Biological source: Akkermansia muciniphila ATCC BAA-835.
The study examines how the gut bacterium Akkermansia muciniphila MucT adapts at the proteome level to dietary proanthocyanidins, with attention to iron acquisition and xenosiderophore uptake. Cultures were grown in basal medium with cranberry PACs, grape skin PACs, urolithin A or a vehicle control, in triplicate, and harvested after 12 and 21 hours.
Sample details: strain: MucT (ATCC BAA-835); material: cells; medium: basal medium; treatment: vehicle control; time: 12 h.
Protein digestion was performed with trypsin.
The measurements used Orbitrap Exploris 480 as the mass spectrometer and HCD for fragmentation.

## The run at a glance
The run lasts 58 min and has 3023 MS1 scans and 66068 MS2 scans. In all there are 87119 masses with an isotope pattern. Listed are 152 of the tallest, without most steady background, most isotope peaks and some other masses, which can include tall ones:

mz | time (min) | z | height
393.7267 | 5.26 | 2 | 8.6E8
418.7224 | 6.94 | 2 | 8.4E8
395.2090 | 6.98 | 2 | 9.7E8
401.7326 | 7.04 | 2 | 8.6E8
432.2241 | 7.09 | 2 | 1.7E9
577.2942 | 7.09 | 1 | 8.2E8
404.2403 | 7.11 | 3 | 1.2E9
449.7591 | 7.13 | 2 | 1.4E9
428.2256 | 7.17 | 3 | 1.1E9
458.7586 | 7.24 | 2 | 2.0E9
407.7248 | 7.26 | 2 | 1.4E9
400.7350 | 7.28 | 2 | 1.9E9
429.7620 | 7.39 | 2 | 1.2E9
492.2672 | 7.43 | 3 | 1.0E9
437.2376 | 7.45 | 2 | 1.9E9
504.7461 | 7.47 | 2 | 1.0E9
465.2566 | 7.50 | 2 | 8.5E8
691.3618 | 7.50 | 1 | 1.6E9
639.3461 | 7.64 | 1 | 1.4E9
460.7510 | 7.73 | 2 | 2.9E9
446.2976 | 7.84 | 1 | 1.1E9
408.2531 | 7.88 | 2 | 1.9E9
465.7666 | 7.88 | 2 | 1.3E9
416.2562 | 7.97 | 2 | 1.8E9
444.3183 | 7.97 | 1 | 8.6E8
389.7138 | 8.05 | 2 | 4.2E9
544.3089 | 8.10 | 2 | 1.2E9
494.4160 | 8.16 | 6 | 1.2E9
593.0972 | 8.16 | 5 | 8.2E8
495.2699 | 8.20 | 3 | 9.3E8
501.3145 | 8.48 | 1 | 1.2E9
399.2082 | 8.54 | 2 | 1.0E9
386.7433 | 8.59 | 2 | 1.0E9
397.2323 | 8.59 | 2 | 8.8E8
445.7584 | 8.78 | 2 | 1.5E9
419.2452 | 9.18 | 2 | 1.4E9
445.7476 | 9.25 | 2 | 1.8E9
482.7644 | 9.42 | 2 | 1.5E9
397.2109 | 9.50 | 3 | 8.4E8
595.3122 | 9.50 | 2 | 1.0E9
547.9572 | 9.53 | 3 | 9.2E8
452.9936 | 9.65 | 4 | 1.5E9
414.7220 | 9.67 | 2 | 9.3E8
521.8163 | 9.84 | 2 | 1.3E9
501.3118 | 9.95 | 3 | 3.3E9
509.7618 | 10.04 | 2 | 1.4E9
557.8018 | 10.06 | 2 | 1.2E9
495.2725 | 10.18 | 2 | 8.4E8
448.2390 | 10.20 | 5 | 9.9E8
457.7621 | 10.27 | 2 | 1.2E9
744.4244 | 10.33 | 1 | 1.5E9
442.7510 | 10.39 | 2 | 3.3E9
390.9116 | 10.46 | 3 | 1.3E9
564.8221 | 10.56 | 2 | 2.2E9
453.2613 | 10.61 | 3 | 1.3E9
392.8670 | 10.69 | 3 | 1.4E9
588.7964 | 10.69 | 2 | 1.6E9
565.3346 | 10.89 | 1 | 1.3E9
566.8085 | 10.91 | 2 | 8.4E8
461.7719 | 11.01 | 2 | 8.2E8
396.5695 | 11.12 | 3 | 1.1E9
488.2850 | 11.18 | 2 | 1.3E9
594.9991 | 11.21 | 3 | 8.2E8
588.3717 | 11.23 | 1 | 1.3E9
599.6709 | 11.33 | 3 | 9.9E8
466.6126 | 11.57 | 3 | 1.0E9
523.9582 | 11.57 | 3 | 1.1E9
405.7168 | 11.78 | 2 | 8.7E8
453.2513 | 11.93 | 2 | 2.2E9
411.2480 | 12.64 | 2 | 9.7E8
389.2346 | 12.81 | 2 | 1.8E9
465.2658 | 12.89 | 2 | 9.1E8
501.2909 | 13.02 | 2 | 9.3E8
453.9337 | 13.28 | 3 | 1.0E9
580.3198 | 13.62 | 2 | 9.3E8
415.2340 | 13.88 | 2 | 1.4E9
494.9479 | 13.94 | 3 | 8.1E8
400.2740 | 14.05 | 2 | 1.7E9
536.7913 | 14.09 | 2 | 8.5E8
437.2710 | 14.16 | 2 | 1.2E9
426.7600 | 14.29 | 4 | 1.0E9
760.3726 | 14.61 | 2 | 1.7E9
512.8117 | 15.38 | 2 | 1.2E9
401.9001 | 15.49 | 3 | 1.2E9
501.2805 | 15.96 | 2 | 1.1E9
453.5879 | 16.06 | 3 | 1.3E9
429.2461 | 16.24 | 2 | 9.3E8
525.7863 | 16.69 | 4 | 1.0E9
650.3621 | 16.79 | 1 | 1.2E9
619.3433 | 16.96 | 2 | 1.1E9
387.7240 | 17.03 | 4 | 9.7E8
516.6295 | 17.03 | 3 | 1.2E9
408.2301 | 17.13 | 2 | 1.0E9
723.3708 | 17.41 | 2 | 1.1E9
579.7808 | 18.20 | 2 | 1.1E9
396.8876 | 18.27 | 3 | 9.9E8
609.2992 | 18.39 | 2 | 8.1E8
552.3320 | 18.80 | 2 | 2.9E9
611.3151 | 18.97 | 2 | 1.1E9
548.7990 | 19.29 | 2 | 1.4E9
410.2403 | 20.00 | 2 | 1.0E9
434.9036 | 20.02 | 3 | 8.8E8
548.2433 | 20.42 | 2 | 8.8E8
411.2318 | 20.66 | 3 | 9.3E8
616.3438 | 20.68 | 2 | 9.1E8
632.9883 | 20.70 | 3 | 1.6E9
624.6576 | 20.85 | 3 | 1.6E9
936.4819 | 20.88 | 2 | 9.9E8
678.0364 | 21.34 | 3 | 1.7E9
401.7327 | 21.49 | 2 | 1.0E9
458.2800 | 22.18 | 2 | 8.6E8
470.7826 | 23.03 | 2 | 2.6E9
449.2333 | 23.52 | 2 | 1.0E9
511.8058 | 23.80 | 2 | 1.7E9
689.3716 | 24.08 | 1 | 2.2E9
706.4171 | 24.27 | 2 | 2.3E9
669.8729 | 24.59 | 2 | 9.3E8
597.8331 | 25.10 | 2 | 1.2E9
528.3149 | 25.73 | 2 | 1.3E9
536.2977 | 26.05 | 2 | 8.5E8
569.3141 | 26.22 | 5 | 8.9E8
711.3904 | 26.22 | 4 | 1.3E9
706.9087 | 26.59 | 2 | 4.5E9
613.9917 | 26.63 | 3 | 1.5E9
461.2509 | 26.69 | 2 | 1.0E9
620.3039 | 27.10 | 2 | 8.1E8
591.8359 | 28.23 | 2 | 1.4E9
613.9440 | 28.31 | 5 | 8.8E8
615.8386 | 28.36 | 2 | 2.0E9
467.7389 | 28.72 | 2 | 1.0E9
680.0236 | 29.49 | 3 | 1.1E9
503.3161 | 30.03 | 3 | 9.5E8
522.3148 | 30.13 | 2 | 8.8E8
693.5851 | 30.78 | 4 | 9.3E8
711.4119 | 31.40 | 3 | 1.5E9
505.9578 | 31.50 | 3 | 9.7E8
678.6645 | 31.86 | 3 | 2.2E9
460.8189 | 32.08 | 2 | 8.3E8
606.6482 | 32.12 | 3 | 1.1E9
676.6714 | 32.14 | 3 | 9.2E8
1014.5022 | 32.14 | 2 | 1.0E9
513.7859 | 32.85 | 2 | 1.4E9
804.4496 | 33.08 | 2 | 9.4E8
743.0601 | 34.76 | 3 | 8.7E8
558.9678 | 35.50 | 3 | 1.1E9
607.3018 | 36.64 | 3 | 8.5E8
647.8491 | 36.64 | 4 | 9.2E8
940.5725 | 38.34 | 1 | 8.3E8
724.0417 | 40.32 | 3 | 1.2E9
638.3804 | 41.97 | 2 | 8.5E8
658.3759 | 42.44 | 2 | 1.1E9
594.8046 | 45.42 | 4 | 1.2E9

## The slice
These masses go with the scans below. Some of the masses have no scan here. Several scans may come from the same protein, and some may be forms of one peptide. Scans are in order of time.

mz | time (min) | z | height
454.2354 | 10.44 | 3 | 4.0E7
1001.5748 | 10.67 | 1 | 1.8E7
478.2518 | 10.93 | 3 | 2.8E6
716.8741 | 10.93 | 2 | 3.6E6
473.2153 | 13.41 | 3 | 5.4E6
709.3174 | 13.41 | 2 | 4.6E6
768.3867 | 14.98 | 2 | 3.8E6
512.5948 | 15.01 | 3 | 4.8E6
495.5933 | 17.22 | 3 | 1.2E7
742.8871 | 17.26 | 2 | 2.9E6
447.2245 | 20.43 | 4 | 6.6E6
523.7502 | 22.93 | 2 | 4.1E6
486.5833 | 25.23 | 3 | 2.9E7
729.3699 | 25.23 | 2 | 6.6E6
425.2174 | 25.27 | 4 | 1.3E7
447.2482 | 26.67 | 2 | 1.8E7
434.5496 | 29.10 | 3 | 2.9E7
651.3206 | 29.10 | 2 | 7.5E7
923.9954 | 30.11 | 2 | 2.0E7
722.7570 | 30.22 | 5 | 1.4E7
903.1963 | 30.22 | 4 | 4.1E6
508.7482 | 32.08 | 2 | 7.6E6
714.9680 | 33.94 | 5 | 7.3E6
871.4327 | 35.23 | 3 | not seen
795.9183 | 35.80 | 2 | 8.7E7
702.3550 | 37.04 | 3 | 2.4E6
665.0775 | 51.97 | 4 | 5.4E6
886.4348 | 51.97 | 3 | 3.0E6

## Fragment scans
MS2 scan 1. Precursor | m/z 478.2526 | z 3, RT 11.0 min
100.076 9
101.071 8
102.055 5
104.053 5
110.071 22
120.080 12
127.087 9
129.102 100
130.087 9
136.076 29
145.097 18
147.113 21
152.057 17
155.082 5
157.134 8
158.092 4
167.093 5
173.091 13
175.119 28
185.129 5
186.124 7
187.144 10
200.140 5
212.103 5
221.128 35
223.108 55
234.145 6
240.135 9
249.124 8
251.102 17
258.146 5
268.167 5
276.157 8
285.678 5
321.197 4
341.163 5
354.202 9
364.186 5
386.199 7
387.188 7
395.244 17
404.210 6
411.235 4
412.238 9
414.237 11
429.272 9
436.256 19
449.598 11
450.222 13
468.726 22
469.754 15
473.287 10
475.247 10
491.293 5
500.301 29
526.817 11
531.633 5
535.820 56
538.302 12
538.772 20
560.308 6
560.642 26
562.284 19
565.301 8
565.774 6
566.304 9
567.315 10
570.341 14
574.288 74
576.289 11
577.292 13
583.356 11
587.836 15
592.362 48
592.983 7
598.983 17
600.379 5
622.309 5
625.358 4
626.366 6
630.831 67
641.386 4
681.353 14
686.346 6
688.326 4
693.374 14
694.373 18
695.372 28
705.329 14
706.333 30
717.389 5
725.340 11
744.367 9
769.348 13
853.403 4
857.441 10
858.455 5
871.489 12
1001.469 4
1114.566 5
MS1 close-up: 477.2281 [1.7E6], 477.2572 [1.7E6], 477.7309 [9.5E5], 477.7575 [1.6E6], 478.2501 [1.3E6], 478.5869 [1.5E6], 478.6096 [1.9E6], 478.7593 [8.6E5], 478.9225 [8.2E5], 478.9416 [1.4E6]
Matched peaks: 147.113 -> y1, 276.157 -> y2, 404.210 -> y3, 538.772 -> y9^2, 574.288 -> y10^2, 630.831 -> y11^2, 681.353 -> y12^2, 173.091 -> b2, 414.237 -> b8^2, 129.102 -> y1-18, 130.087 -> y1-17, 258.146 -> y2-18, 386.199 -> y3-18, 387.188 -> y3-17, 565.774 -> y10-17^2, 622.309 -> y11-17^2, 155.082 -> b2-18, 268.167 -> b3-18, 145.097 -> a2, 101.071 -> Imm-Q, 102.055 -> Imm-E
Leading candidate: ATLALRNSSDQEK
Match probability: 99%
From: Enterotoxin (Amuc_0216, B2UMB0)

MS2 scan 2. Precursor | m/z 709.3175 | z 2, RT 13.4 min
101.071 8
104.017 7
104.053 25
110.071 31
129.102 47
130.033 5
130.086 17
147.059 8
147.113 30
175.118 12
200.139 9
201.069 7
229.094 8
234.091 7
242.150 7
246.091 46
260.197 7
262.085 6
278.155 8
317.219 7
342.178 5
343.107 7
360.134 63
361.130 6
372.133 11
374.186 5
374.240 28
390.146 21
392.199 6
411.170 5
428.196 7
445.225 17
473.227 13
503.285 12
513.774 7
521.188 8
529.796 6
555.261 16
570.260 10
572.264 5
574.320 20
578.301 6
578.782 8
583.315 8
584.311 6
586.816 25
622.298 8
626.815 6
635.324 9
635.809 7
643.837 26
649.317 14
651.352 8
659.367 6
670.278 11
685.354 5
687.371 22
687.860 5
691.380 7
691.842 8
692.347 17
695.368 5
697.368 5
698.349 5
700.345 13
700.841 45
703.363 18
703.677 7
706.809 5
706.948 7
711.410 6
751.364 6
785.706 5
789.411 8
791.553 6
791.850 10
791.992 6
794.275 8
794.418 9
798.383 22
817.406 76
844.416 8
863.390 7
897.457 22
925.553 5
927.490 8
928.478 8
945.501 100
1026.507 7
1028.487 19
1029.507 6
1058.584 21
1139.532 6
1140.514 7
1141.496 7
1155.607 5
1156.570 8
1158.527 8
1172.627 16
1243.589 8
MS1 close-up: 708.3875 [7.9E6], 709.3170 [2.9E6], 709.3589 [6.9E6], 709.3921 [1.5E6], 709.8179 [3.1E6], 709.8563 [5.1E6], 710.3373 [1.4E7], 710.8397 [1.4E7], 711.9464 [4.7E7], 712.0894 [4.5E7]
Matched peaks: 147.113 -> y1, 278.155 -> y2, 392.199 -> y3, 555.261 -> y4, 670.278 -> y5, 798.383 -> y6, 897.457 -> y7, 1028.487 -> y8, 1156.570 -> y9, 578.782 -> y9^2, 1243.589 -> y10, 622.298 -> y10^2, 262.085 -> b2, 390.146 -> b3, 521.188 -> b4, 863.390 -> b7, 129.102 -> y1-18, 130.086 -> y1-17, 374.186 -> y3-18, 1139.532 -> y9-17, 570.260 -> y9-17^2, 372.133 -> b3-18, 147.059 -> a1, 234.091 -> a2, 101.071 -> Imm-Q, 104.053 -> Imm-M
Leading candidate: C[Propionamide]SQMVKDYNMK
Match probability: 90%
From: Enterotoxin (Amuc_0216, B2UMB0)

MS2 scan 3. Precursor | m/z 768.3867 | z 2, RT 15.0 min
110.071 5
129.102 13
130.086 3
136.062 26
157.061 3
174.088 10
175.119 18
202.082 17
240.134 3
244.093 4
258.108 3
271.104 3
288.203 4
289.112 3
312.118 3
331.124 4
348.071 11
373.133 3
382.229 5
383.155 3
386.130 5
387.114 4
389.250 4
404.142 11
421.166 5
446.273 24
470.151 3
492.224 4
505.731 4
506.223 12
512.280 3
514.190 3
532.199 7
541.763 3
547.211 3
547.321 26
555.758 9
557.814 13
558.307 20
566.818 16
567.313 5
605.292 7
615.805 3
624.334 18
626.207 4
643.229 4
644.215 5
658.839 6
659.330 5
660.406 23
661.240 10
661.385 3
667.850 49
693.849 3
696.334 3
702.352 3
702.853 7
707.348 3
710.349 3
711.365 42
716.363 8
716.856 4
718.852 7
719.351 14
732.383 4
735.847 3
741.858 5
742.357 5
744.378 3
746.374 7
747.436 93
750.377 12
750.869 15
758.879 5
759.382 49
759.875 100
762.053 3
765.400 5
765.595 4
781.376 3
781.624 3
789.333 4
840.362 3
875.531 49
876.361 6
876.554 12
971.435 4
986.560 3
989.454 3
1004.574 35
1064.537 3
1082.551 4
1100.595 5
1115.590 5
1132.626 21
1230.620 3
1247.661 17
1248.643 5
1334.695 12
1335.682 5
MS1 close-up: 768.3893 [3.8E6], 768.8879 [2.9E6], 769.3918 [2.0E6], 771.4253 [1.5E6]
Matched peaks: 175.119 -> y1, 288.203 -> y2, 389.250 -> y3, 446.273 -> y4, 547.321 -> y5, 660.406 -> y6, 747.436 -> y7, 875.531 -> y8, 1004.574 -> y9, 1132.626 -> y10, 566.818 -> y10^2, 1247.661 -> y11, 624.334 -> y11^2, 1334.695 -> y12, 667.850 -> y12^2, 711.365 -> y13^2, 202.082 -> b2, 289.112 -> b3, 404.142 -> b4, 532.199 -> b5, 661.240 -> b6, 789.333 -> b7, 876.361 -> b8, 989.454 -> b9, 986.560 -> y9-18, 557.814 -> y10-18^2, 558.307 -> y10-17^2, 1230.620 -> y11-17, 658.839 -> y12-18^2, 659.330 -> y12-17^2, 702.352 -> y13-18^2, 702.853 -> y13-17^2, 271.104 -> b3-18, 386.130 -> b4-18, 387.114 -> b4-17, 514.190 -> b5-18, 643.229 -> b6-18, 644.215 -> b6-17, 971.435 -> b9-18, 174.088 -> a2, 759.382 -> precursor-18^2, 759.875 -> precursor-17^2, 244.093 -> DQ internal, 258.108 -> QE internal, 331.124 -> SDQ internal, 373.133 -> DQE internal
Leading candidate: NSSDQEKSLTGTLR
Match probability: 99%
From: Enterotoxin (Amuc_0216, B2UMB0)

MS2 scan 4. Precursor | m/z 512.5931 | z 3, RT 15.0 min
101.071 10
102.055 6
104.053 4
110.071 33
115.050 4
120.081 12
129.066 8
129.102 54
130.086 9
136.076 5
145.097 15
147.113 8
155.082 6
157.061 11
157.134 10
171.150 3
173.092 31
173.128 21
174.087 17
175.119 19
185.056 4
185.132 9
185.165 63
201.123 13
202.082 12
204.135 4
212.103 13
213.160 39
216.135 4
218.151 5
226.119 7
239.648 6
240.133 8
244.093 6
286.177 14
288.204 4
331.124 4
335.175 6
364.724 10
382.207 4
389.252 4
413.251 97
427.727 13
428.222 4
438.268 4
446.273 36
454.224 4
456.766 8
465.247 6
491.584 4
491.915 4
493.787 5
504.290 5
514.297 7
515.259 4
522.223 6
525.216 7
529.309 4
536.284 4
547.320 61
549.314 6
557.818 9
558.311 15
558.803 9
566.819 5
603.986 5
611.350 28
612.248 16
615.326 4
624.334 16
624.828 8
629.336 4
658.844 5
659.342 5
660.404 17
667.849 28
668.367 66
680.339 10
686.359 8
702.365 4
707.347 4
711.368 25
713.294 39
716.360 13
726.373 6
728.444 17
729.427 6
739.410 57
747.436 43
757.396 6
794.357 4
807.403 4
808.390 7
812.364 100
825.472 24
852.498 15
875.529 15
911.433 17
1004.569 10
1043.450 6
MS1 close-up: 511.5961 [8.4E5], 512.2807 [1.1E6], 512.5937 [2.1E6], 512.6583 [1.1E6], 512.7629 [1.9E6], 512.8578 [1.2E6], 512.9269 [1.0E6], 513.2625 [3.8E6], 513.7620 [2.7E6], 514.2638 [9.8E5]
The same neutral mass as scan 3, at another charge and at about the same time. Shared peaks include scan 3's y6, y7, y8, y9, y10^2, y11^2, y12^2 and y13^2.
Matched peaks: 175.119 -> y1, 288.204 -> y2, 389.252 -> y3, 446.273 -> y4, 547.320 -> y5, 660.404 -> y6, 747.436 -> y7, 875.529 -> y8, 438.268 -> y8^2, 1004.569 -> y9, 566.819 -> y10^2, 624.334 -> y11^2, 667.849 -> y12^2, 711.368 -> y13^2, 202.082 -> b2, 529.309 -> y5-18, 729.427 -> y7-18, 493.787 -> y9-18^2, 557.818 -> y10-18^2, 558.311 -> y10-17^2, 615.326 -> y11-18^2, 658.844 -> y12-18^2, 659.342 -> y12-17^2, 702.365 -> y13-18^2, 185.056 -> b2-17, 174.087 -> a2, 331.124 -> SDQ internal, 101.071 -> Imm-Q, 102.055 -> Imm-E
Leading candidate: NSSDQEKSLTGTLR
Match probability: 99%
From: Enterotoxin (Amuc_0216, B2UMB0)
Likely interfering peptide: TAIAGPPNVGK/2 at m/z 512.79, with 147.113 -> y1, 173.092 -> b2, 204.135 -> y2, 286.177 -> b3, 514.297 -> y5, 611.350 -> y6, 739.410 -> y8, 852.498 -> y9

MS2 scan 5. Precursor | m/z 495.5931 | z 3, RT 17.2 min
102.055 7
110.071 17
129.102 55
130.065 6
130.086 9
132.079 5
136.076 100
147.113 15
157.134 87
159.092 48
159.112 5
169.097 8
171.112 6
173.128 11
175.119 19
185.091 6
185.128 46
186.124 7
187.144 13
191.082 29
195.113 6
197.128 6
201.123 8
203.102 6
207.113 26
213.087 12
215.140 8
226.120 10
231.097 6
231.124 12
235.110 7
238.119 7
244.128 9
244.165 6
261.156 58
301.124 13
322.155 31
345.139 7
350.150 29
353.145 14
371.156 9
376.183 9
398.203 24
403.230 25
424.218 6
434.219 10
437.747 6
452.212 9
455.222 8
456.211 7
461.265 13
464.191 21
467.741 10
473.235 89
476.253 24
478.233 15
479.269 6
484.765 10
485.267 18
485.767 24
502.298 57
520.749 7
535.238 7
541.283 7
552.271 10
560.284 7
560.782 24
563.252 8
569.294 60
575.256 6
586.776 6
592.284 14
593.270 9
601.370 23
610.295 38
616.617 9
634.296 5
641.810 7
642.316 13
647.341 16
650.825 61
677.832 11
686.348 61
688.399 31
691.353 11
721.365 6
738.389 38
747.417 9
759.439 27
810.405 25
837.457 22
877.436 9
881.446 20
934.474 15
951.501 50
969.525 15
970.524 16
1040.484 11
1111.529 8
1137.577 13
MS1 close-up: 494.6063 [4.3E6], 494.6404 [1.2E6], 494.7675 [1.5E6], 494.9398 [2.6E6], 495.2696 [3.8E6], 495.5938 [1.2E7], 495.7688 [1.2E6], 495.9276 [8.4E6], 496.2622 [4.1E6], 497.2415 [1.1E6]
Matched peaks: 147.113 -> y1, 261.156 -> y2, 376.183 -> y3, 473.235 -> y4, 610.295 -> y5, 738.389 -> y6, 837.457 -> y7, 951.501 -> y8, 476.253 -> y8^2, 1137.577 -> y9, 569.294 -> y9^2, 650.825 -> y10^2, 434.219 -> y10^3, 686.348 -> y11^2, 185.128 -> b2, 129.102 -> y1-18, 130.086 -> y1-17, 244.128 -> y2-17, 455.222 -> y4-18, 456.211 -> y4-17, 592.284 -> y5-18, 593.270 -> y5-17, 721.365 -> y6-17, 934.474 -> y8-17, 467.741 -> y8-17^2, 560.284 -> y9-18^2, 560.782 -> y9-17^2, 642.316 -> y10-17^2, 677.832 -> y11-17^2, 157.134 -> a2, 185.091 -> PD-28 internal, 213.087 -> PD internal, 322.155 -> YW-28 internal, 350.150 -> YW internal, 464.191 -> YWN internal, 479.269 -> NVKH internal, 110.071 -> Imm-H, 136.076 -> Imm-Y, 159.092 -> Imm-W
Leading candidate: LAYWNVKHPDNK
Match probability: 99%
From: Enterotoxin (Amuc_0216, B2UMB0)
Likely interfering peptide: ETASVVLDR/2 at m/z 495.27, with 175.119 -> y1, 231.097 -> b2, 403.230 -> y3, 502.298 -> y4, 601.370 -> y5, 688.399 -> y6, 759.439 -> y7

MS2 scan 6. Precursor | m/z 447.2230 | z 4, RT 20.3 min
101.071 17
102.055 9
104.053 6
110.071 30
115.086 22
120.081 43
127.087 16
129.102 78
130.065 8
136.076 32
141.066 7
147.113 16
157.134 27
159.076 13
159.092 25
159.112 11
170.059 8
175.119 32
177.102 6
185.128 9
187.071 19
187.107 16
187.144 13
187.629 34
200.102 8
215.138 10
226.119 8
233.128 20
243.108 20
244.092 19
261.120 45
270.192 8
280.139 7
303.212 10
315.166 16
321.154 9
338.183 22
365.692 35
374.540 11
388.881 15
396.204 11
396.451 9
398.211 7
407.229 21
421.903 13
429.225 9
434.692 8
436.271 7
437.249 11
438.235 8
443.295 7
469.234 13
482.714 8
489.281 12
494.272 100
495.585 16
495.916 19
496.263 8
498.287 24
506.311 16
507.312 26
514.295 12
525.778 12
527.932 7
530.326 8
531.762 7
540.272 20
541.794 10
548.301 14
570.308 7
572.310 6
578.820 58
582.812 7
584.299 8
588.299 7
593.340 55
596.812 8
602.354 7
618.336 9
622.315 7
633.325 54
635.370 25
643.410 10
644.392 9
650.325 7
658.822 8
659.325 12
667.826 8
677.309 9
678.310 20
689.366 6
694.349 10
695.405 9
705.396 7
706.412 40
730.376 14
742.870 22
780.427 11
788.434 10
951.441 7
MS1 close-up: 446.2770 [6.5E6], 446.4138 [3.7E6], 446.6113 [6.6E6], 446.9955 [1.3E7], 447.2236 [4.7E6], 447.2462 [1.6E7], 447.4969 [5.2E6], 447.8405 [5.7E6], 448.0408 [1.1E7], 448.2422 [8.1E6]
Matched peaks: 147.113 -> y1, 541.794 -> y9^2, 658.822 -> y11^2, 694.349 -> y12^2, 742.870 -> y13^2, 495.585 -> y13^3, 527.932 -> y14^3, 396.204 -> y14^4, 129.102 -> y1-18, 650.325 -> y11-17^2, 177.102 -> a2, 102.055 -> Imm-E, 104.053 -> Imm-M, 120.081 -> Imm-F, 396.451 -> y14^4 isotope, 495.916 -> y13^3 isotope, 659.325 -> y11^2 isotope
Leading candidate: FGPPACMPRDPENVKK
Match probability: 90%
From: Enterotoxin (Amuc_0216, B2UMB0)
Likely interfering peptide: AAHKQNWDKIVGVYR/4 at m/z 447.00, with 175.119 -> y1, 280.139 -> b3, 338.183 -> y2, 437.249 -> y3, 494.272 -> y4, 593.340 -> y5, 951.441 -> b8

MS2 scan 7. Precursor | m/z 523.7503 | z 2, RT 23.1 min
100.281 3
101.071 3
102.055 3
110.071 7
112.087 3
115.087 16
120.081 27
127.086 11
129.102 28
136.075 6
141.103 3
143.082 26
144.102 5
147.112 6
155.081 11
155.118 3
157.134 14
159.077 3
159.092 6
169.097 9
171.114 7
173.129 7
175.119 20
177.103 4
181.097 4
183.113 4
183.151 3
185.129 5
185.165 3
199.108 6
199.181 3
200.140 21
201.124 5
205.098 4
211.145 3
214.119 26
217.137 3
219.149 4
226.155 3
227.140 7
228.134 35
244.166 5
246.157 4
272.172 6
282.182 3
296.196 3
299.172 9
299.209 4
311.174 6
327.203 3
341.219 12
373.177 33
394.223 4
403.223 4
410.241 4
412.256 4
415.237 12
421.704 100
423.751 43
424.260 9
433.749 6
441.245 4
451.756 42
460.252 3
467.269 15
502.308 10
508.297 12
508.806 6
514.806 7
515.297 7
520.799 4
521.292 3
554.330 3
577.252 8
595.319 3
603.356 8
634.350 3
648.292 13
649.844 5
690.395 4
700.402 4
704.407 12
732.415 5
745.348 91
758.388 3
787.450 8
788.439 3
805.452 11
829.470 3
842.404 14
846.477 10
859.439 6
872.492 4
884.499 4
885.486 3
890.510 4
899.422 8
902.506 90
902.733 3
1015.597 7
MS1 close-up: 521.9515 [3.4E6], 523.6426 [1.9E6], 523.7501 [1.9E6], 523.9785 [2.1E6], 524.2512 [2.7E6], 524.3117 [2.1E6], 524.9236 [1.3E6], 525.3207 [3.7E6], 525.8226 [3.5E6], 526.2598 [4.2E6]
Matched peaks: 175.119 -> y1, 272.172 -> y2, 577.252 -> y4, 648.292 -> y5, 745.348 -> y6, 373.177 -> y6^2, 842.404 -> y7, 421.704 -> y7^2, 899.422 -> y8, 205.098 -> b2, 177.103 -> a2, 112.087 -> Imm-R-17, 120.081 -> Imm-F
Leading candidate: FGPPAC[Propionamide]MPR
Match probability: 70%
From: Enterotoxin (Amuc_0216, B2UMB0), if the peptide is right

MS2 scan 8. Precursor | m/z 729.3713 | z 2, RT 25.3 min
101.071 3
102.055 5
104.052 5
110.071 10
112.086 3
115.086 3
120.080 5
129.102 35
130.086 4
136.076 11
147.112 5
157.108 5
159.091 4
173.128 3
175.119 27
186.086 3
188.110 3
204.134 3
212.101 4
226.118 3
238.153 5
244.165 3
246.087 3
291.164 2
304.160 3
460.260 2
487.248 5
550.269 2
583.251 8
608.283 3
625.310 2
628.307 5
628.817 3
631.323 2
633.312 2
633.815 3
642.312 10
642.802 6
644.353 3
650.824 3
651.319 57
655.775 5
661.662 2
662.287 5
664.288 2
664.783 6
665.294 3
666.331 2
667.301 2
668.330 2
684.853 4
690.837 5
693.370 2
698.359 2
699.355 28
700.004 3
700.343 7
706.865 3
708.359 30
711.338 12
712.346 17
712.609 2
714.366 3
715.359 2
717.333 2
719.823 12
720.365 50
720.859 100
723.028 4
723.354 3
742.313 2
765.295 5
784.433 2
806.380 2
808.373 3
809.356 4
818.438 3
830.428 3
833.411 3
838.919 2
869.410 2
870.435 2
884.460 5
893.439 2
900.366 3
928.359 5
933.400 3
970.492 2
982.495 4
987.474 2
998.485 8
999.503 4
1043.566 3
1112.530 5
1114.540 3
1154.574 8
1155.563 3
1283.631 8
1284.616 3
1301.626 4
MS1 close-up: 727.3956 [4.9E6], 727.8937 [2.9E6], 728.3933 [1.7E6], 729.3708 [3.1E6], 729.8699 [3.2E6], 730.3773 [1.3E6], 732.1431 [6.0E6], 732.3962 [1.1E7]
Matched peaks: 175.119 -> y1, 304.160 -> y2, 460.260 -> y3, 1301.626 -> y10, 651.319 -> y10^2, 998.485 -> b8, 1154.574 -> b9, 1283.631 -> b10, 642.312 -> b10^2, 157.108 -> y1-18, 1284.616 -> y10-17, 642.802 -> y10-17^2, 633.312 -> b10-18^2, 720.365 -> precursor-18^2, 720.859 -> precursor-17^2, 102.055 -> Imm-E, 104.052 -> Imm-M, 112.086 -> Imm-R-17, 120.080 -> Imm-F, 136.076 -> Imm-Y, 633.815 -> b10-18^2 isotope
Leading candidate: RSFLAYMERER
Match probability: 85%
From: Enterotoxin (Amuc_0216, B2UMB0)

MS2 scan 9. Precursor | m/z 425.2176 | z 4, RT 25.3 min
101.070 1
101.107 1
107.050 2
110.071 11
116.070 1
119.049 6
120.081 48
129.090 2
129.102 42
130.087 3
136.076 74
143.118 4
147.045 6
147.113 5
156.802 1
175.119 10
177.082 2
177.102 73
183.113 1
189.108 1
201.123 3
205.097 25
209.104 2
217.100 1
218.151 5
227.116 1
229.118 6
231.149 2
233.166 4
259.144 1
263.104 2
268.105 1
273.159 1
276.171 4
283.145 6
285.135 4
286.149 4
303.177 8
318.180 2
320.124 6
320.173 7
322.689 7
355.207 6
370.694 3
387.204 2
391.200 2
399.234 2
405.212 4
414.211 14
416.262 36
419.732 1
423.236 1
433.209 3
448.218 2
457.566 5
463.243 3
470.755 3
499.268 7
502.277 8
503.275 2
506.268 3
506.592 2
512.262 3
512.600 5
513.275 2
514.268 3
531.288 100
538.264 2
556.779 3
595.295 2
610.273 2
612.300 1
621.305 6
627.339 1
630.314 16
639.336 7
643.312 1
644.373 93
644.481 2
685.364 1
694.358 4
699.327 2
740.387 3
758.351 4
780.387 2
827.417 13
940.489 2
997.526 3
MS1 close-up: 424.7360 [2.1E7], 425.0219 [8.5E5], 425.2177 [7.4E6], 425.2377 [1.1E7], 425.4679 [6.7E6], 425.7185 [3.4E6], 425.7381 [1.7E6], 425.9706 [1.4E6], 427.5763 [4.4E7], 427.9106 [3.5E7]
Matched peaks: 147.113 -> y1, 218.151 -> y2, 355.207 -> y3, 502.277 -> y4, 639.336 -> y5, 320.173 -> y5^2, 740.387 -> y6, 370.694 -> y6^2, 827.417 -> y7, 414.211 -> y7^2, 940.489 -> y8, 470.755 -> y8^2, 997.526 -> y9, 499.268 -> y9^2, 556.779 -> y10^2, 630.314 -> y11^2, 694.358 -> y12^2, 463.243 -> y12^3, 512.262 -> y13^3, 758.351 -> b6, 129.102 -> y1-18, 130.087 -> y1-17, 201.123 -> y2-17, 405.212 -> y7-18^2, 621.305 -> y11-18^2, 685.364 -> y12-18^2, 283.145 -> a2, 320.124 -> FDG internal, 391.200 -> KFD internal, 423.236 -> FKF internal, 448.218 -> KFDG internal, 538.264 -> FKFD internal, 101.107 -> Imm-K, 110.071 -> Imm-H, 120.081 -> Imm-F, 136.076 -> Imm-Y, 512.600 -> y13^3 isotope
Leading candidate: YFKFDGISTHFHAK
Match probability: 99%
From: Enterotoxin (Amuc_0216, B2UMB0)
Likely interfering peptide: GFIDIQR/2 at m/z 424.74, with 175.119 -> y1, 205.097 -> b2, 303.177 -> y2, 318.180 -> b3, 416.262 -> y3, 433.209 -> b4, 531.288 -> y4, 644.373 -> y5

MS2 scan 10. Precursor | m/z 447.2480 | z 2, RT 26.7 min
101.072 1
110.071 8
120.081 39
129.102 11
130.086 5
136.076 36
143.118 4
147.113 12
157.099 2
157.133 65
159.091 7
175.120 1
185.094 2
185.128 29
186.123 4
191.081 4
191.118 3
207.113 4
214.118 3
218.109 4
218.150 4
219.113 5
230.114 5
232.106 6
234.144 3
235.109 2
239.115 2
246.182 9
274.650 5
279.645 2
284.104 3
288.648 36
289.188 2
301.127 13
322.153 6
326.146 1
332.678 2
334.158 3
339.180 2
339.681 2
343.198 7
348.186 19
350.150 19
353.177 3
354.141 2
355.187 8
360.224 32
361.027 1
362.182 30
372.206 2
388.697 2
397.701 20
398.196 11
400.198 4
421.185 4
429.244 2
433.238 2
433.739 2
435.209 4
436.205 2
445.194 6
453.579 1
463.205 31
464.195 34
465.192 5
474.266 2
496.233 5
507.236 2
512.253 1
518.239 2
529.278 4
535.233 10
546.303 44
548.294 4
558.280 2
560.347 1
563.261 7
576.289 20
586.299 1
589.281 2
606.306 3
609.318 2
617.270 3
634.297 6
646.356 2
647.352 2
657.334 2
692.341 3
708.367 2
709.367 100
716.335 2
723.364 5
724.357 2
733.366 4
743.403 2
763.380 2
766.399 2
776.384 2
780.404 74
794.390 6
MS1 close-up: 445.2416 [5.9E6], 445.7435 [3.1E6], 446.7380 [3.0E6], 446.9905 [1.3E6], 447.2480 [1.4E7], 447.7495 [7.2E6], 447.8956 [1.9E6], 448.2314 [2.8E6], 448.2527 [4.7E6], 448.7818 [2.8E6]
Compared with scan 5, this peptide measures about 591.28 Da lighter. Shared peaks include that scan's b2 and y1. Moved by the same mass, divided by the ion's charge: that scan's y7 to 246.182 (y2 here), y8 to 360.224 (y3 here), y9 to 546.303 (y4 here), y10^2 to 355.187 (y5^2 here).
Matched peaks: 147.113 -> y1, 246.182 -> y2, 360.224 -> y3, 546.303 -> y4, 709.367 -> y5, 355.187 -> y5^2, 780.404 -> y6, 185.128 -> b2, 129.102 -> y1-18, 130.086 -> y1-17, 343.198 -> y3-17, 529.278 -> y4-17, 692.341 -> y5-17, 763.380 -> y6-17, 157.133 -> a2, 186.123 -> NV-28 internal, 207.113 -> AY-28 internal, 214.118 -> NV internal, 235.109 -> AY internal, 301.127 -> WN internal, 322.153 -> YW-28 internal, 350.150 -> YW internal, 400.198 -> WNV internal, 421.185 -> AYW internal, 464.195 -> YWN internal, 535.233 -> AYWN internal, 563.261 -> YWNV internal, 136.076 -> Imm-Y, 159.091 -> Imm-W
Leading candidate: LAYWNVK
Match probability: 99%
From: Enterotoxin (Amuc_0216, B2UMB0)

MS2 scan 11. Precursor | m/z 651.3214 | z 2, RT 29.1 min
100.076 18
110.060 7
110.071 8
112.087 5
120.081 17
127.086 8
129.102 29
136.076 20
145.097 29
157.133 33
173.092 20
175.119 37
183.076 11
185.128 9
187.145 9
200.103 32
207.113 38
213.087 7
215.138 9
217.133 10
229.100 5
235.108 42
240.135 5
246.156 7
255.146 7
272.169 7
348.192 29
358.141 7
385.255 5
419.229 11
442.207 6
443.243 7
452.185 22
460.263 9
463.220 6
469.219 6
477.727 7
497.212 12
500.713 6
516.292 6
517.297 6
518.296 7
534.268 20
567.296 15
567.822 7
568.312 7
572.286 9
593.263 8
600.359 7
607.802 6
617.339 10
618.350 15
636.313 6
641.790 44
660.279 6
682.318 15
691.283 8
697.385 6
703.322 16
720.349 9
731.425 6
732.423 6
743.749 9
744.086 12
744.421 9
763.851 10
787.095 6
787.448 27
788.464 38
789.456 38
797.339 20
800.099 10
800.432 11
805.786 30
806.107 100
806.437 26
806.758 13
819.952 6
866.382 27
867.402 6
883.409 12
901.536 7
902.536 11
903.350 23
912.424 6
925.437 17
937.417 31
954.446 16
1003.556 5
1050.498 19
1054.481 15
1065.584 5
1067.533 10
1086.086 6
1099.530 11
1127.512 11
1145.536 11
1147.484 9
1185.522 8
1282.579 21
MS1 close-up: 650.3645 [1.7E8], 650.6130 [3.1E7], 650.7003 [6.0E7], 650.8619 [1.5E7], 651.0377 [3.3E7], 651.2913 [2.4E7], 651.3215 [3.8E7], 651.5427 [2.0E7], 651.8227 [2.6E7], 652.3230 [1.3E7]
Against scan 8, the neutral mass is about 156.10 Da lighter. Recurring here: that scan's y1 and y3. Shifted by that mass: scan 8's b10 to 1127.512 (b9 here).
Matched peaks: 175.119 -> y1, 460.263 -> y3, 720.349 -> y5, 883.409 -> y6, 442.207 -> y6^2, 954.446 -> y7, 477.727 -> y7^2, 1067.533 -> y8, 534.268 -> y8^2, 607.802 -> y9^2, 235.108 -> b2, 348.192 -> b3, 419.229 -> b4, 1127.512 -> b9, 703.322 -> y5-17, 866.382 -> y6-17, 937.417 -> y7-17, 1050.498 -> y8-17, 207.113 -> a2, 1099.530 -> a9, 112.087 -> Imm-R-17, 120.081 -> Imm-F, 136.076 -> Imm-Y
Leading candidate: SFLAYMERER
Match probability: 99%
From: Enterotoxin (Amuc_0216, B2UMB0)
Likely interfering peptide: ATPDFHYQDPFPMEKDDTQYR/4 at m/z 651.04, with 173.092 -> b2, 682.318 -> y5, 797.339 -> y6, 925.437 -> y7, 1054.481 -> y8, 1185.522 -> y9, 1282.579 -> y10

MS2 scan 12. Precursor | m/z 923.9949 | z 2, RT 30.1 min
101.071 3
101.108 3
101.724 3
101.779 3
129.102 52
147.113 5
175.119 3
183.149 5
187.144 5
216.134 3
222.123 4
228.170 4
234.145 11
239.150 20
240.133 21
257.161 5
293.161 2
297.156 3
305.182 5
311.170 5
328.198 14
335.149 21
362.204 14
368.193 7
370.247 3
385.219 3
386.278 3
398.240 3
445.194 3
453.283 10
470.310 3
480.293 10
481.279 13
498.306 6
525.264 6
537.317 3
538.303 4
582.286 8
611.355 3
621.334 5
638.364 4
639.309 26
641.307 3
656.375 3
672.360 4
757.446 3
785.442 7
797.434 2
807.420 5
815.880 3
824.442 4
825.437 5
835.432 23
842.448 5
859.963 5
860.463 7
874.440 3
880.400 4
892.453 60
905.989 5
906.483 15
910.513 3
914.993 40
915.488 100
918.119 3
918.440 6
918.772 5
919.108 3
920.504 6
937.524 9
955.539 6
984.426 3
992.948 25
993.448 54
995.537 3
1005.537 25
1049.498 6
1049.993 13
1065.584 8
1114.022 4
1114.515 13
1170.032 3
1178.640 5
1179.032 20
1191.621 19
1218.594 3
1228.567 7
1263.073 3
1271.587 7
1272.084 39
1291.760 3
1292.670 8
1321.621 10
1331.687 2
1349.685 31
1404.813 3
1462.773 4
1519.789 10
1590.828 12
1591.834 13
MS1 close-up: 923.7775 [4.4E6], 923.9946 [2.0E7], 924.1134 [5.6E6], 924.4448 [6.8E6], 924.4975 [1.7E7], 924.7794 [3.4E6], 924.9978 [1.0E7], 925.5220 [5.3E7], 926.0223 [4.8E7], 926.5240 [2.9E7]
Matched peaks: 147.113 -> y1, 234.145 -> y2, 305.182 -> y3, 362.204 -> y4, 525.264 -> y5, 582.286 -> y6, 639.309 -> y7, 835.432 -> y9, 892.453 -> y10, 1005.537 -> y11, 1191.621 -> y12, 1292.670 -> y13, 1349.685 -> y14, 1462.773 -> y15, 1519.789 -> y16, 1590.828 -> y17, 859.963 -> y18^2, 257.161 -> b2, 328.198 -> b3, 385.219 -> b4, 498.306 -> b5, 656.375 -> b7, 842.448 -> b8, 955.539 -> b9, 807.420 -> b17^2, 129.102 -> y1-18, 216.134 -> y2-18, 874.440 -> y10-18, 1331.687 -> y14-18, 239.150 -> b2-18, 240.133 -> b2-17, 311.170 -> b3-17, 368.193 -> b4-17, 480.293 -> b5-18, 481.279 -> b5-17, 537.317 -> b6-18, 538.303 -> b6-17, 638.364 -> b7-18, 824.442 -> b8-18, 937.524 -> b9-18, 995.537 -> b10-17, 101.071 -> a1, 470.310 -> a5, 914.993 -> precursor-18^2, 915.488 -> precursor-17^2, 370.247 -> KAGI internal, 101.108 -> Imm-K, 860.463 -> y18^2 isotope, 1591.834 -> y17 isotope
Leading candidate: QKAGIGTWLGPVGGYGASK
Match probability: 99%
From: Enterotoxin (Amuc_0216, B2UMB0)

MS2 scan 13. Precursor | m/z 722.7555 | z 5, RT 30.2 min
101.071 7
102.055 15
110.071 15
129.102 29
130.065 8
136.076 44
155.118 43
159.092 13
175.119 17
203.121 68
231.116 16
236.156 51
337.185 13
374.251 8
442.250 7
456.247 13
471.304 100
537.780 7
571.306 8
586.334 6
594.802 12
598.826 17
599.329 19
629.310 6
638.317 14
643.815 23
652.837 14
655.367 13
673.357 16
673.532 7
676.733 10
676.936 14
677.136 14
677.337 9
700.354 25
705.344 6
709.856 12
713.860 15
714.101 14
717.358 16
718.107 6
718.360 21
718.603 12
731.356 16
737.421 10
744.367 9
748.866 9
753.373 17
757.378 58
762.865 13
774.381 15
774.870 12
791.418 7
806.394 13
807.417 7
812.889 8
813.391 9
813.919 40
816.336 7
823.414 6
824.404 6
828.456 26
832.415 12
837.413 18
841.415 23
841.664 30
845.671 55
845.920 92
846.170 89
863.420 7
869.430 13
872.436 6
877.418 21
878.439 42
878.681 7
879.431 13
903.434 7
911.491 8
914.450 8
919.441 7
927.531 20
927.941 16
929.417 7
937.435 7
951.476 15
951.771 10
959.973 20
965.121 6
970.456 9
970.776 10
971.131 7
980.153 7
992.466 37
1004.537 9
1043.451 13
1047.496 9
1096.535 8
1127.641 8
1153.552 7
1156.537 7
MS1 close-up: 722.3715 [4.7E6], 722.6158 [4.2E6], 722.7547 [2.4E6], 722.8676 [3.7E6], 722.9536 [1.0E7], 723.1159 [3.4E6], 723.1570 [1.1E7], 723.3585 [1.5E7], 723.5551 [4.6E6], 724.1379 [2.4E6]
Matched peaks: 175.119 -> y1, 374.251 -> y3, 471.304 -> y4, 236.156 -> y4^2, 586.334 -> y5, 673.357 -> y6, 337.185 -> y6^2, 643.815 -> y11^2, 700.354 -> y12^2, 757.378 -> y13^2, 813.919 -> y14^2, 878.439 -> y15^2, 959.973 -> y16^2, 1096.535 -> y18^2, 731.356 -> y18^3, 1153.552 -> y19^2, 676.733 -> y27^5, 231.116 -> b2, 1004.537 -> b8, 571.306 -> b9^2, 652.837 -> b10^2, 709.856 -> b11^2, 753.373 -> b12^2, 927.941 -> b14^2, 992.466 -> b15^2, 813.391 -> b19^3, 748.866 -> y13-17^2, 869.430 -> y15-18^2, 744.367 -> b12-18^2, 837.413 -> b13-18^2, 203.121 -> a2, 102.055 -> Imm-E, 110.071 -> Imm-H, 136.076 -> Imm-Y, 159.092 -> Imm-W, 676.936 -> y27^5 isotope, 677.136 -> y27^5 2nd isotope, 677.337 -> y27^5 3rd isotope
Leading candidate: VMPYRPFIHYNSWYELNINRNNDSDPAKR
Match probability: 99%
From: Enterotoxin (Amuc_0216, B2UMB0)

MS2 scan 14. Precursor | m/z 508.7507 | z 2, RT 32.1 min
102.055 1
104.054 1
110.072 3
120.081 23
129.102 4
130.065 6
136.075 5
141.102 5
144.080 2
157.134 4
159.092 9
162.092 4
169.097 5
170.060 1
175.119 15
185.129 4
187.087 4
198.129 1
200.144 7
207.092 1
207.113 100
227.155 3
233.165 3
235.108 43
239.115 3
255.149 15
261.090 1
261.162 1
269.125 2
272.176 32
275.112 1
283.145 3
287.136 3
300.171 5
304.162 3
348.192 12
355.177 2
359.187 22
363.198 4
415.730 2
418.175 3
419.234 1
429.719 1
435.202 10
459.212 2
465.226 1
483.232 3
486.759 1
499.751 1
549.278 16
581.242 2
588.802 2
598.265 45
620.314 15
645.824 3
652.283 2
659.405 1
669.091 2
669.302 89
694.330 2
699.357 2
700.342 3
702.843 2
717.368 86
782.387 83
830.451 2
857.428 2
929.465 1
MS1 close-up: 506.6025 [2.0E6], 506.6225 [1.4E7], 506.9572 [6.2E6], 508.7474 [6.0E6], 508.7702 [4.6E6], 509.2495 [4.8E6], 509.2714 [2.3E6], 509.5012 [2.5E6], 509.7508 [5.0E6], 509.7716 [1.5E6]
Against scan 11, this peptide measures about 285.14 Da lighter. The peaks in common include scan 11's b2, b3 and y1. Shifted by that mass: that scan's y5 to 435.202 (y3 here), y6 to 598.265 (y4 here), y7 to 669.302 (y5 here), y8 to 782.387 (y6 here).
Matched peaks: 175.119 -> y1, 304.162 -> y2, 435.202 -> y3, 598.265 -> y4, 669.302 -> y5, 782.387 -> y6, 235.108 -> b2, 348.192 -> b3, 287.136 -> y2-17, 418.175 -> y3-17, 581.242 -> y4-17, 207.113 -> a2, 157.134 -> LA-28 internal, 185.129 -> LA internal, 233.165 -> FL-28 internal, 261.090 -> ME internal, 261.162 -> FL internal, 102.055 -> Imm-E, 104.054 -> Imm-M, 120.081 -> Imm-F, 136.075 -> Imm-Y
Leading candidate: SFLAYMER
Match probability: 99%
From: Enterotoxin (Amuc_0216, B2UMB0)
Likely interfering peptide: WLPAWSTR/2 at m/z 508.77, with 300.171 -> b2, 363.198 -> y3, 549.278 -> y4, 620.314 -> y5, 717.368 -> y6, 830.451 -> y7

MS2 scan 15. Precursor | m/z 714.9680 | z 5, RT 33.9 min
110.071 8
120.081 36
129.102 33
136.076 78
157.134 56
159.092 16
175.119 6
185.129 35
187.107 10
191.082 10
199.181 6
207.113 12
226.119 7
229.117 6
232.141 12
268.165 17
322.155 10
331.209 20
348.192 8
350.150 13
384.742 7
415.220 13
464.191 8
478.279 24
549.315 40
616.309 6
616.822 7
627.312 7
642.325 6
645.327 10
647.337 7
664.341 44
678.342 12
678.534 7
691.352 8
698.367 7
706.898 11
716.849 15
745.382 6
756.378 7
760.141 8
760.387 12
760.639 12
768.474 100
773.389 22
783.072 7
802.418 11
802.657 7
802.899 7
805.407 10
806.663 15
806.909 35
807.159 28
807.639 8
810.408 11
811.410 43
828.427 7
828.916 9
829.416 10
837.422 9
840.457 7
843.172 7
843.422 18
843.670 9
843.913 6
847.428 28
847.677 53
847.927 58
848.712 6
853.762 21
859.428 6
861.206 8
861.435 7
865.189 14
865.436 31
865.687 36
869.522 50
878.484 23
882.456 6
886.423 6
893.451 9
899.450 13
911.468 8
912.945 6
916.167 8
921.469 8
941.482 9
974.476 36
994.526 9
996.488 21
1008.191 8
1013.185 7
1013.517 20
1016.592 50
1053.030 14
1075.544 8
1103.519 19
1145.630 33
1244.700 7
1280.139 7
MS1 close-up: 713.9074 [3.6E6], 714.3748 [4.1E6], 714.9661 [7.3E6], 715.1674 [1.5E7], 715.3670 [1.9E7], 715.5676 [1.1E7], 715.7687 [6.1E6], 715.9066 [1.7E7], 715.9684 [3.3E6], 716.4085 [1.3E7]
Matched peaks: 175.119 -> y1, 232.141 -> y2, 331.209 -> y3, 478.279 -> y4, 549.315 -> y5, 664.341 -> y6, 811.410 -> y7, 974.476 -> y8, 1103.519 -> y9, 616.309 -> y10^2, 716.849 -> y12^2, 773.389 -> y13^2, 837.422 -> y14^2, 996.488 -> y17^2, 1053.030 -> y18^2, 783.072 -> y20^3, 1280.139 -> y22^2, 853.762 -> y22^3, 899.450 -> y23^3, 1013.185 -> y26^3, 185.129 -> b2, 348.192 -> b3, 1013.517 -> b17^2, 828.916 -> y14-17^2, 994.526 -> b8-18, 157.134 -> a2, 893.451 -> precursor^4, 464.191 -> YWN internal, 110.071 -> Imm-H, 120.081 -> Imm-F, 136.076 -> Imm-Y, 159.092 -> Imm-W, 829.416 -> y14-17^2 isotope
Leading candidate: LAYWNVKHPDNKIGNFQLSNKEYFDAFVGR
Match probability: 99%
From: Enterotoxin (Amuc_0216, B2UMB0)

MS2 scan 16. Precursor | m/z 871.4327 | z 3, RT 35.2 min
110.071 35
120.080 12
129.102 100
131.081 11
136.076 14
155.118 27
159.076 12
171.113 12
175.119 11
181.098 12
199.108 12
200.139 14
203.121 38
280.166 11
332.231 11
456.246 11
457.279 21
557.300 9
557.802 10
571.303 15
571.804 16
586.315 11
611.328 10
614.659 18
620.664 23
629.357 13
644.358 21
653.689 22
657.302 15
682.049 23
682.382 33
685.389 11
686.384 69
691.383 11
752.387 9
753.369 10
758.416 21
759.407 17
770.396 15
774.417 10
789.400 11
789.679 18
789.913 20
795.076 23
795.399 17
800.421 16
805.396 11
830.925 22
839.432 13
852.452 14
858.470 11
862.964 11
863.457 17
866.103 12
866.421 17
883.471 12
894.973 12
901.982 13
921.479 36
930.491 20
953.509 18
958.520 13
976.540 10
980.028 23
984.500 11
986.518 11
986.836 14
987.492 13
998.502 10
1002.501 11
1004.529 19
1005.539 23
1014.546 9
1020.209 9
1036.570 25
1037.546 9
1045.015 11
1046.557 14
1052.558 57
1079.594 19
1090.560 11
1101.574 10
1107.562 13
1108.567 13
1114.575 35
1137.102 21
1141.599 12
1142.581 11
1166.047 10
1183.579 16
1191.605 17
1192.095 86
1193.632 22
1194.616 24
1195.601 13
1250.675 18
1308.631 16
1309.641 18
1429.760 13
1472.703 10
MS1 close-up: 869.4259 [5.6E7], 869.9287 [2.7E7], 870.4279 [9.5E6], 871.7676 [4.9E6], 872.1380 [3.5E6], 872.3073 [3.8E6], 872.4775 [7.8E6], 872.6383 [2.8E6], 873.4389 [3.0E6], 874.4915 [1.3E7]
Against scan 13, the neutral mass is about 997.46 Da lighter. Recurring here: that scan's b8, b9^2, b12^2 and y1.
Matched peaks: 175.119 -> y1, 758.416 -> y6, 921.479 -> y7, 1107.562 -> y8, 1308.631 -> y10, 1191.605 -> y18^2, 1004.529 -> b8, 1141.599 -> b9, 571.303 -> b9^2, 753.369 -> b12^2, 986.518 -> b8-18, 203.121 -> a2, 976.540 -> a8, 110.071 -> Imm-H, 120.080 -> Imm-F, 136.076 -> Imm-Y, 571.804 -> b9^2 isotope, 1005.539 -> b8 isotope, 1108.567 -> y8 isotope, 1309.641 -> y10 isotope
Leading candidate: VMPYRPFIHYNSWYELNINR
Match probability: 90%
From: Enterotoxin (Amuc_0216, B2UMB0)

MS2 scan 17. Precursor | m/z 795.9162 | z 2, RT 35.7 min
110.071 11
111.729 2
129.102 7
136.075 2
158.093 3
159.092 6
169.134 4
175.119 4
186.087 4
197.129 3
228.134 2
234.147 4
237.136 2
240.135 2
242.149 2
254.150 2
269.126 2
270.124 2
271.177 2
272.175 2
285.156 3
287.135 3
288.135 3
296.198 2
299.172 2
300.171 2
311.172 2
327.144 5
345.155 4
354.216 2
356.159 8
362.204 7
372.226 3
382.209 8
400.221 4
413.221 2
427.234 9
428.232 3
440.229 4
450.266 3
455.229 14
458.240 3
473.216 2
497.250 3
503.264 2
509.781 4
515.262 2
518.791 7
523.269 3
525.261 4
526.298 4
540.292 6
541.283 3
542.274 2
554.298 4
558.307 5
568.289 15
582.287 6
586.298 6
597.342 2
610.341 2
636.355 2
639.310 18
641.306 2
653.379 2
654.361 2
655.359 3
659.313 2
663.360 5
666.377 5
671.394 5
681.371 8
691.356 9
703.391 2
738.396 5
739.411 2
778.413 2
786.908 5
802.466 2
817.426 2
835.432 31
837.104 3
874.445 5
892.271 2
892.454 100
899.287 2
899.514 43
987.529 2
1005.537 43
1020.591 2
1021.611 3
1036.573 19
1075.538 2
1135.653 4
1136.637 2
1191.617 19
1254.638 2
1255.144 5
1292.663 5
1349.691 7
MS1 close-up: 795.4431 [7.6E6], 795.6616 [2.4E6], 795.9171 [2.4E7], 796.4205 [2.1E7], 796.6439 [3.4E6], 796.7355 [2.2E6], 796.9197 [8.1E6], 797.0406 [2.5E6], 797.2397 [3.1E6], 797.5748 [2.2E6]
Against scan 12, this peptide measures about 256.16 Da lighter. The peaks in common include that scan's y6, y7, y9, y10, y11, y12, y13 and y14. Shifted by that mass: scan 12's b5 to 242.149 (b3 here), b7 to 400.221 (b5 here), b8 to 586.298 (b6 here).
Matched peaks: 234.147 -> y2, 362.204 -> y4, 525.261 -> y5, 582.287 -> y6, 639.310 -> y7, 835.432 -> y9, 892.454 -> y10, 1005.537 -> y11, 1191.617 -> y12, 1292.663 -> y13, 1349.691 -> y14, 242.149 -> b3, 299.172 -> b4, 400.221 -> b5, 586.298 -> b6, 129.102 -> y1-18, 817.426 -> y9-18, 874.445 -> y10-18, 987.529 -> y11-18, 382.209 -> b5-18, 568.289 -> b6-18, 681.371 -> b7-18, 738.396 -> b8-18, 271.177 -> a4, 372.226 -> a5, 558.307 -> a6, 786.908 -> precursor-18^2, 169.134 -> PV-28 internal, 197.129 -> PV internal, 228.134 -> GIG internal, 254.150 -> GPV internal, 270.124 -> TW-18 internal, 272.175 -> WL-28 internal, 288.135 -> TW internal, 300.171 -> WL internal, 311.172 -> GPVG internal, 327.144 -> GTW-18 internal, 345.155 -> GTW internal, 458.240 -> IGTW internal, 136.075 -> Imm-Y, 159.092 -> Imm-W
Leading candidate: AGIGTWLGPVGGYGASK
Match probability: 99%
From: Enterotoxin (Amuc_0216, B2UMB0)

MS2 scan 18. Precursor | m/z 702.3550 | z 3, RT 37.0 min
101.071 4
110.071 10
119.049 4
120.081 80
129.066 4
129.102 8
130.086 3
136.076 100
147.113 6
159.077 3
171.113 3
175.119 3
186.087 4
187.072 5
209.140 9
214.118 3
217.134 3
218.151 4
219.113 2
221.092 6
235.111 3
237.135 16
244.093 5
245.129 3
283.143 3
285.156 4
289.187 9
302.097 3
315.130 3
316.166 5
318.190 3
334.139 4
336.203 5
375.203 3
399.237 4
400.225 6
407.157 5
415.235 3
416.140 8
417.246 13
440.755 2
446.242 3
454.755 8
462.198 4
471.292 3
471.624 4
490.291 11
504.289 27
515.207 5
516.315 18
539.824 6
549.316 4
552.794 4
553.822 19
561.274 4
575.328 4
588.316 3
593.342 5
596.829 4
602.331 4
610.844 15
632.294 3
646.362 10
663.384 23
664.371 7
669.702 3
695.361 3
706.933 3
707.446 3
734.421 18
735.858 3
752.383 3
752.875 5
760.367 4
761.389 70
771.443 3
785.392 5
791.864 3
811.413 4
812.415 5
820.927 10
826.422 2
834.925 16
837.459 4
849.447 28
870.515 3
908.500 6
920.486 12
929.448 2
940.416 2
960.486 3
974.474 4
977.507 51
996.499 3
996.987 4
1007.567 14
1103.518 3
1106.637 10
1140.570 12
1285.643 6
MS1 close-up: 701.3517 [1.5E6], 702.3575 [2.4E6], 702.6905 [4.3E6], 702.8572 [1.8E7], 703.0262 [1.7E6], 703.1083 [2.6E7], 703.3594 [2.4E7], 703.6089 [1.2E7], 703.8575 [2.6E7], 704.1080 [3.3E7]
Compared with scan 15, this peptide measures about 1465.76 Da lighter. Shared peaks include scan 15's y1, y5, y7, y8 and y9.
Matched peaks: 175.119 -> y1, 549.316 -> y5, 811.413 -> y7, 974.474 -> y8, 1103.518 -> y9, 171.113 -> b2, 285.156 -> b3, 334.139 -> FDA internal, 375.203 -> AFVG internal, 101.071 -> Imm-Q, 120.081 -> Imm-F, 136.076 -> Imm-Y, 812.415 -> y7 isotope
Leading candidate: IGNFQLSNKEYFDAFVGR
Match probability: 90%
From: Enterotoxin (Amuc_0216, B2UMB0)

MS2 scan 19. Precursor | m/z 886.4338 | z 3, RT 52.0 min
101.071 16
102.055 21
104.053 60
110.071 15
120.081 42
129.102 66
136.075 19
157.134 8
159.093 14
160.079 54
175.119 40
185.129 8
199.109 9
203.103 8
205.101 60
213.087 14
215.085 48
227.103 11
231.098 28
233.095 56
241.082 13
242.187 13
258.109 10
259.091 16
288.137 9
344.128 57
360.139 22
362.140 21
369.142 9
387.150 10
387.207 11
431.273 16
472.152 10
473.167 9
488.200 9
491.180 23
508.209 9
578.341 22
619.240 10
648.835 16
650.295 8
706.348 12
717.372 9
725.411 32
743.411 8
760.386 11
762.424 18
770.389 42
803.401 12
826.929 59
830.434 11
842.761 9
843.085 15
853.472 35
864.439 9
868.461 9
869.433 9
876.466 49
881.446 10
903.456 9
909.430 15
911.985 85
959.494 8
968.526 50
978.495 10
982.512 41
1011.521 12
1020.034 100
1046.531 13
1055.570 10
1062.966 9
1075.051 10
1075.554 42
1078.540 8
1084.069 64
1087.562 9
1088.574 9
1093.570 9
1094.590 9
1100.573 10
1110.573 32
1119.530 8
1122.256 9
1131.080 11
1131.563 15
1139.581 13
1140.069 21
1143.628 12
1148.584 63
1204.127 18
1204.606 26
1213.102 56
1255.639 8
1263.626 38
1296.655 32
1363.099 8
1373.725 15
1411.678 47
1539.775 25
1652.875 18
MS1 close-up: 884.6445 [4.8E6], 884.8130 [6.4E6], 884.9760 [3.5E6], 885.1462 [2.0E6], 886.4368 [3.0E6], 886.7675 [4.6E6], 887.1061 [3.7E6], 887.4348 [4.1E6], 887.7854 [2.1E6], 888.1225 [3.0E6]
Matched peaks: 175.119 -> y1, 431.273 -> y3, 578.341 -> y4, 725.411 -> y5, 853.472 -> y6, 982.512 -> y7, 1110.573 -> y8, 1296.655 -> y9, 648.835 -> y9^2, 1411.678 -> y10, 706.348 -> y10^2, 1539.775 -> y11, 770.389 -> y11^2, 826.929 -> y12^2, 876.466 -> y13^2, 911.985 -> y14^2, 968.526 -> y15^2, 1020.034 -> y16^2, 1084.069 -> y17^2, 1148.584 -> y18^2, 1213.102 -> y19^2, 1263.626 -> y20^2, 233.095 -> b2, 362.140 -> b3, 491.180 -> b4, 619.240 -> b5, 1011.521 -> y16-17^2, 1075.051 -> y17-18^2, 1075.554 -> y17-17^2, 1139.581 -> y18-18^2, 1140.069 -> y18-17^2, 215.085 -> b2-18, 344.128 -> b3-18, 473.167 -> b4-18, 205.101 -> a2, 157.134 -> LA-28 internal, 185.129 -> LA internal, 203.103 -> TE-28 internal, 213.087 -> TE-18 internal, 231.098 -> TE internal, 241.082 -> EE-18 internal, 242.187 -> LK internal, 258.109 -> EQ internal, 259.091 -> EE internal, 288.137 -> CLA internal, 360.139 -> TEE internal, 369.142 -> EEQ-18 internal, 387.150 -> EEQ internal, 387.207 -> CLAV internal, 488.200 -> TEEQ internal, 101.071 -> Imm-Q, 102.055 -> Imm-E, 104.053 -> Imm-M, 120.081 -> Imm-F, 159.093 -> Imm-W
Leading candidate: MTEEQCLAVLKDWQEQFFQKR
Match probability: 99%
From: Enterotoxin (Amuc_0216, B2UMB0)

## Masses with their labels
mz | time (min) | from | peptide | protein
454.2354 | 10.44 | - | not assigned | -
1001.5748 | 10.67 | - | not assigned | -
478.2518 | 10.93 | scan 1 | ATLALRNSSDQEK | Enterotoxin (B2UMB0)
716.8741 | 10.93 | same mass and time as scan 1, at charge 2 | ATLALRNSSDQEK | Enterotoxin (B2UMB0)
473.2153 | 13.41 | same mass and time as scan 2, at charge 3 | C[Propionamide]SQMVKDYNMK | Enterotoxin (B2UMB0)
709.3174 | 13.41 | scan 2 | C[Propionamide]SQMVKDYNMK | Enterotoxin (B2UMB0)
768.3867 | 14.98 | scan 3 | NSSDQEKSLTGTLR | Enterotoxin (B2UMB0)
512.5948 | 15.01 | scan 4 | NSSDQEKSLTGTLR | Enterotoxin (B2UMB0)
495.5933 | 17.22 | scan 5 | LAYWNVKHPDNK | Enterotoxin (B2UMB0)
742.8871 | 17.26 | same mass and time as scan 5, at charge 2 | LAYWNVKHPDNK | Enterotoxin (B2UMB0)
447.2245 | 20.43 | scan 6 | FGPPACMPRDPENVKK | Enterotoxin (B2UMB0)
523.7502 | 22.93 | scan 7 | FGPPAC[Propionamide]MPR (uncertain) | Enterotoxin (B2UMB0), if the peptide is right
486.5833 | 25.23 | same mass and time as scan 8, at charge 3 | RSFLAYMERER | Enterotoxin (B2UMB0)
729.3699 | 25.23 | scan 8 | RSFLAYMERER | Enterotoxin (B2UMB0)
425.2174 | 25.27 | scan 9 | YFKFDGISTHFHAK | Enterotoxin (B2UMB0)
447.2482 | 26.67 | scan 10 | LAYWNVK | Enterotoxin (B2UMB0)
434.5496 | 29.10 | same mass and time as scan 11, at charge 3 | SFLAYMERER | Enterotoxin (B2UMB0)
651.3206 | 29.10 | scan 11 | SFLAYMERER | Enterotoxin (B2UMB0)
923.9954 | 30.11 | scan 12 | QKAGIGTWLGPVGGYGASK | Enterotoxin (B2UMB0)
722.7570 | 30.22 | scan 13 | VMPYRPFIHYNSWYELNINRNNDSDPAKR | Enterotoxin (B2UMB0)
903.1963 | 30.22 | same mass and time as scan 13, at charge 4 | VMPYRPFIHYNSWYELNINRNNDSDPAKR | Enterotoxin (B2UMB0)
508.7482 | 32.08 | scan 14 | SFLAYMER | Enterotoxin (B2UMB0)
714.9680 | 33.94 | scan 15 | LAYWNVKHPDNKIGNFQLSNKEYFDAFVGR | Enterotoxin (B2UMB0)
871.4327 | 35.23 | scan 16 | VMPYRPFIHYNSWYELNINR | Enterotoxin (B2UMB0)
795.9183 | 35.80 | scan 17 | AGIGTWLGPVGGYGASK | Enterotoxin (B2UMB0)
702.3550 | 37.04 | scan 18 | IGNFQLSNKEYFDAFVGR | Enterotoxin (B2UMB0)
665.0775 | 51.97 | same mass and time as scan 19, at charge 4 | MTEEQCLAVLKDWQEQFFQKR | Enterotoxin (B2UMB0)
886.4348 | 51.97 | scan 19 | MTEEQCLAVLKDWQEQFFQKR | Enterotoxin (B2UMB0)

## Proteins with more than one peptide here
- Scans 1, 2, 3, 4, 5, 6, 8, 9, 10, 11, 12, 13, 14, 15, 16, 17, 18 and 19: 17 peptides of Enterotoxin (Amuc_0216, B2UMB0). These scans cover residues 401-461, 501-519, 523-577, 676-691 and 769-788 of its 845 residues. Scan 7 may belong here too.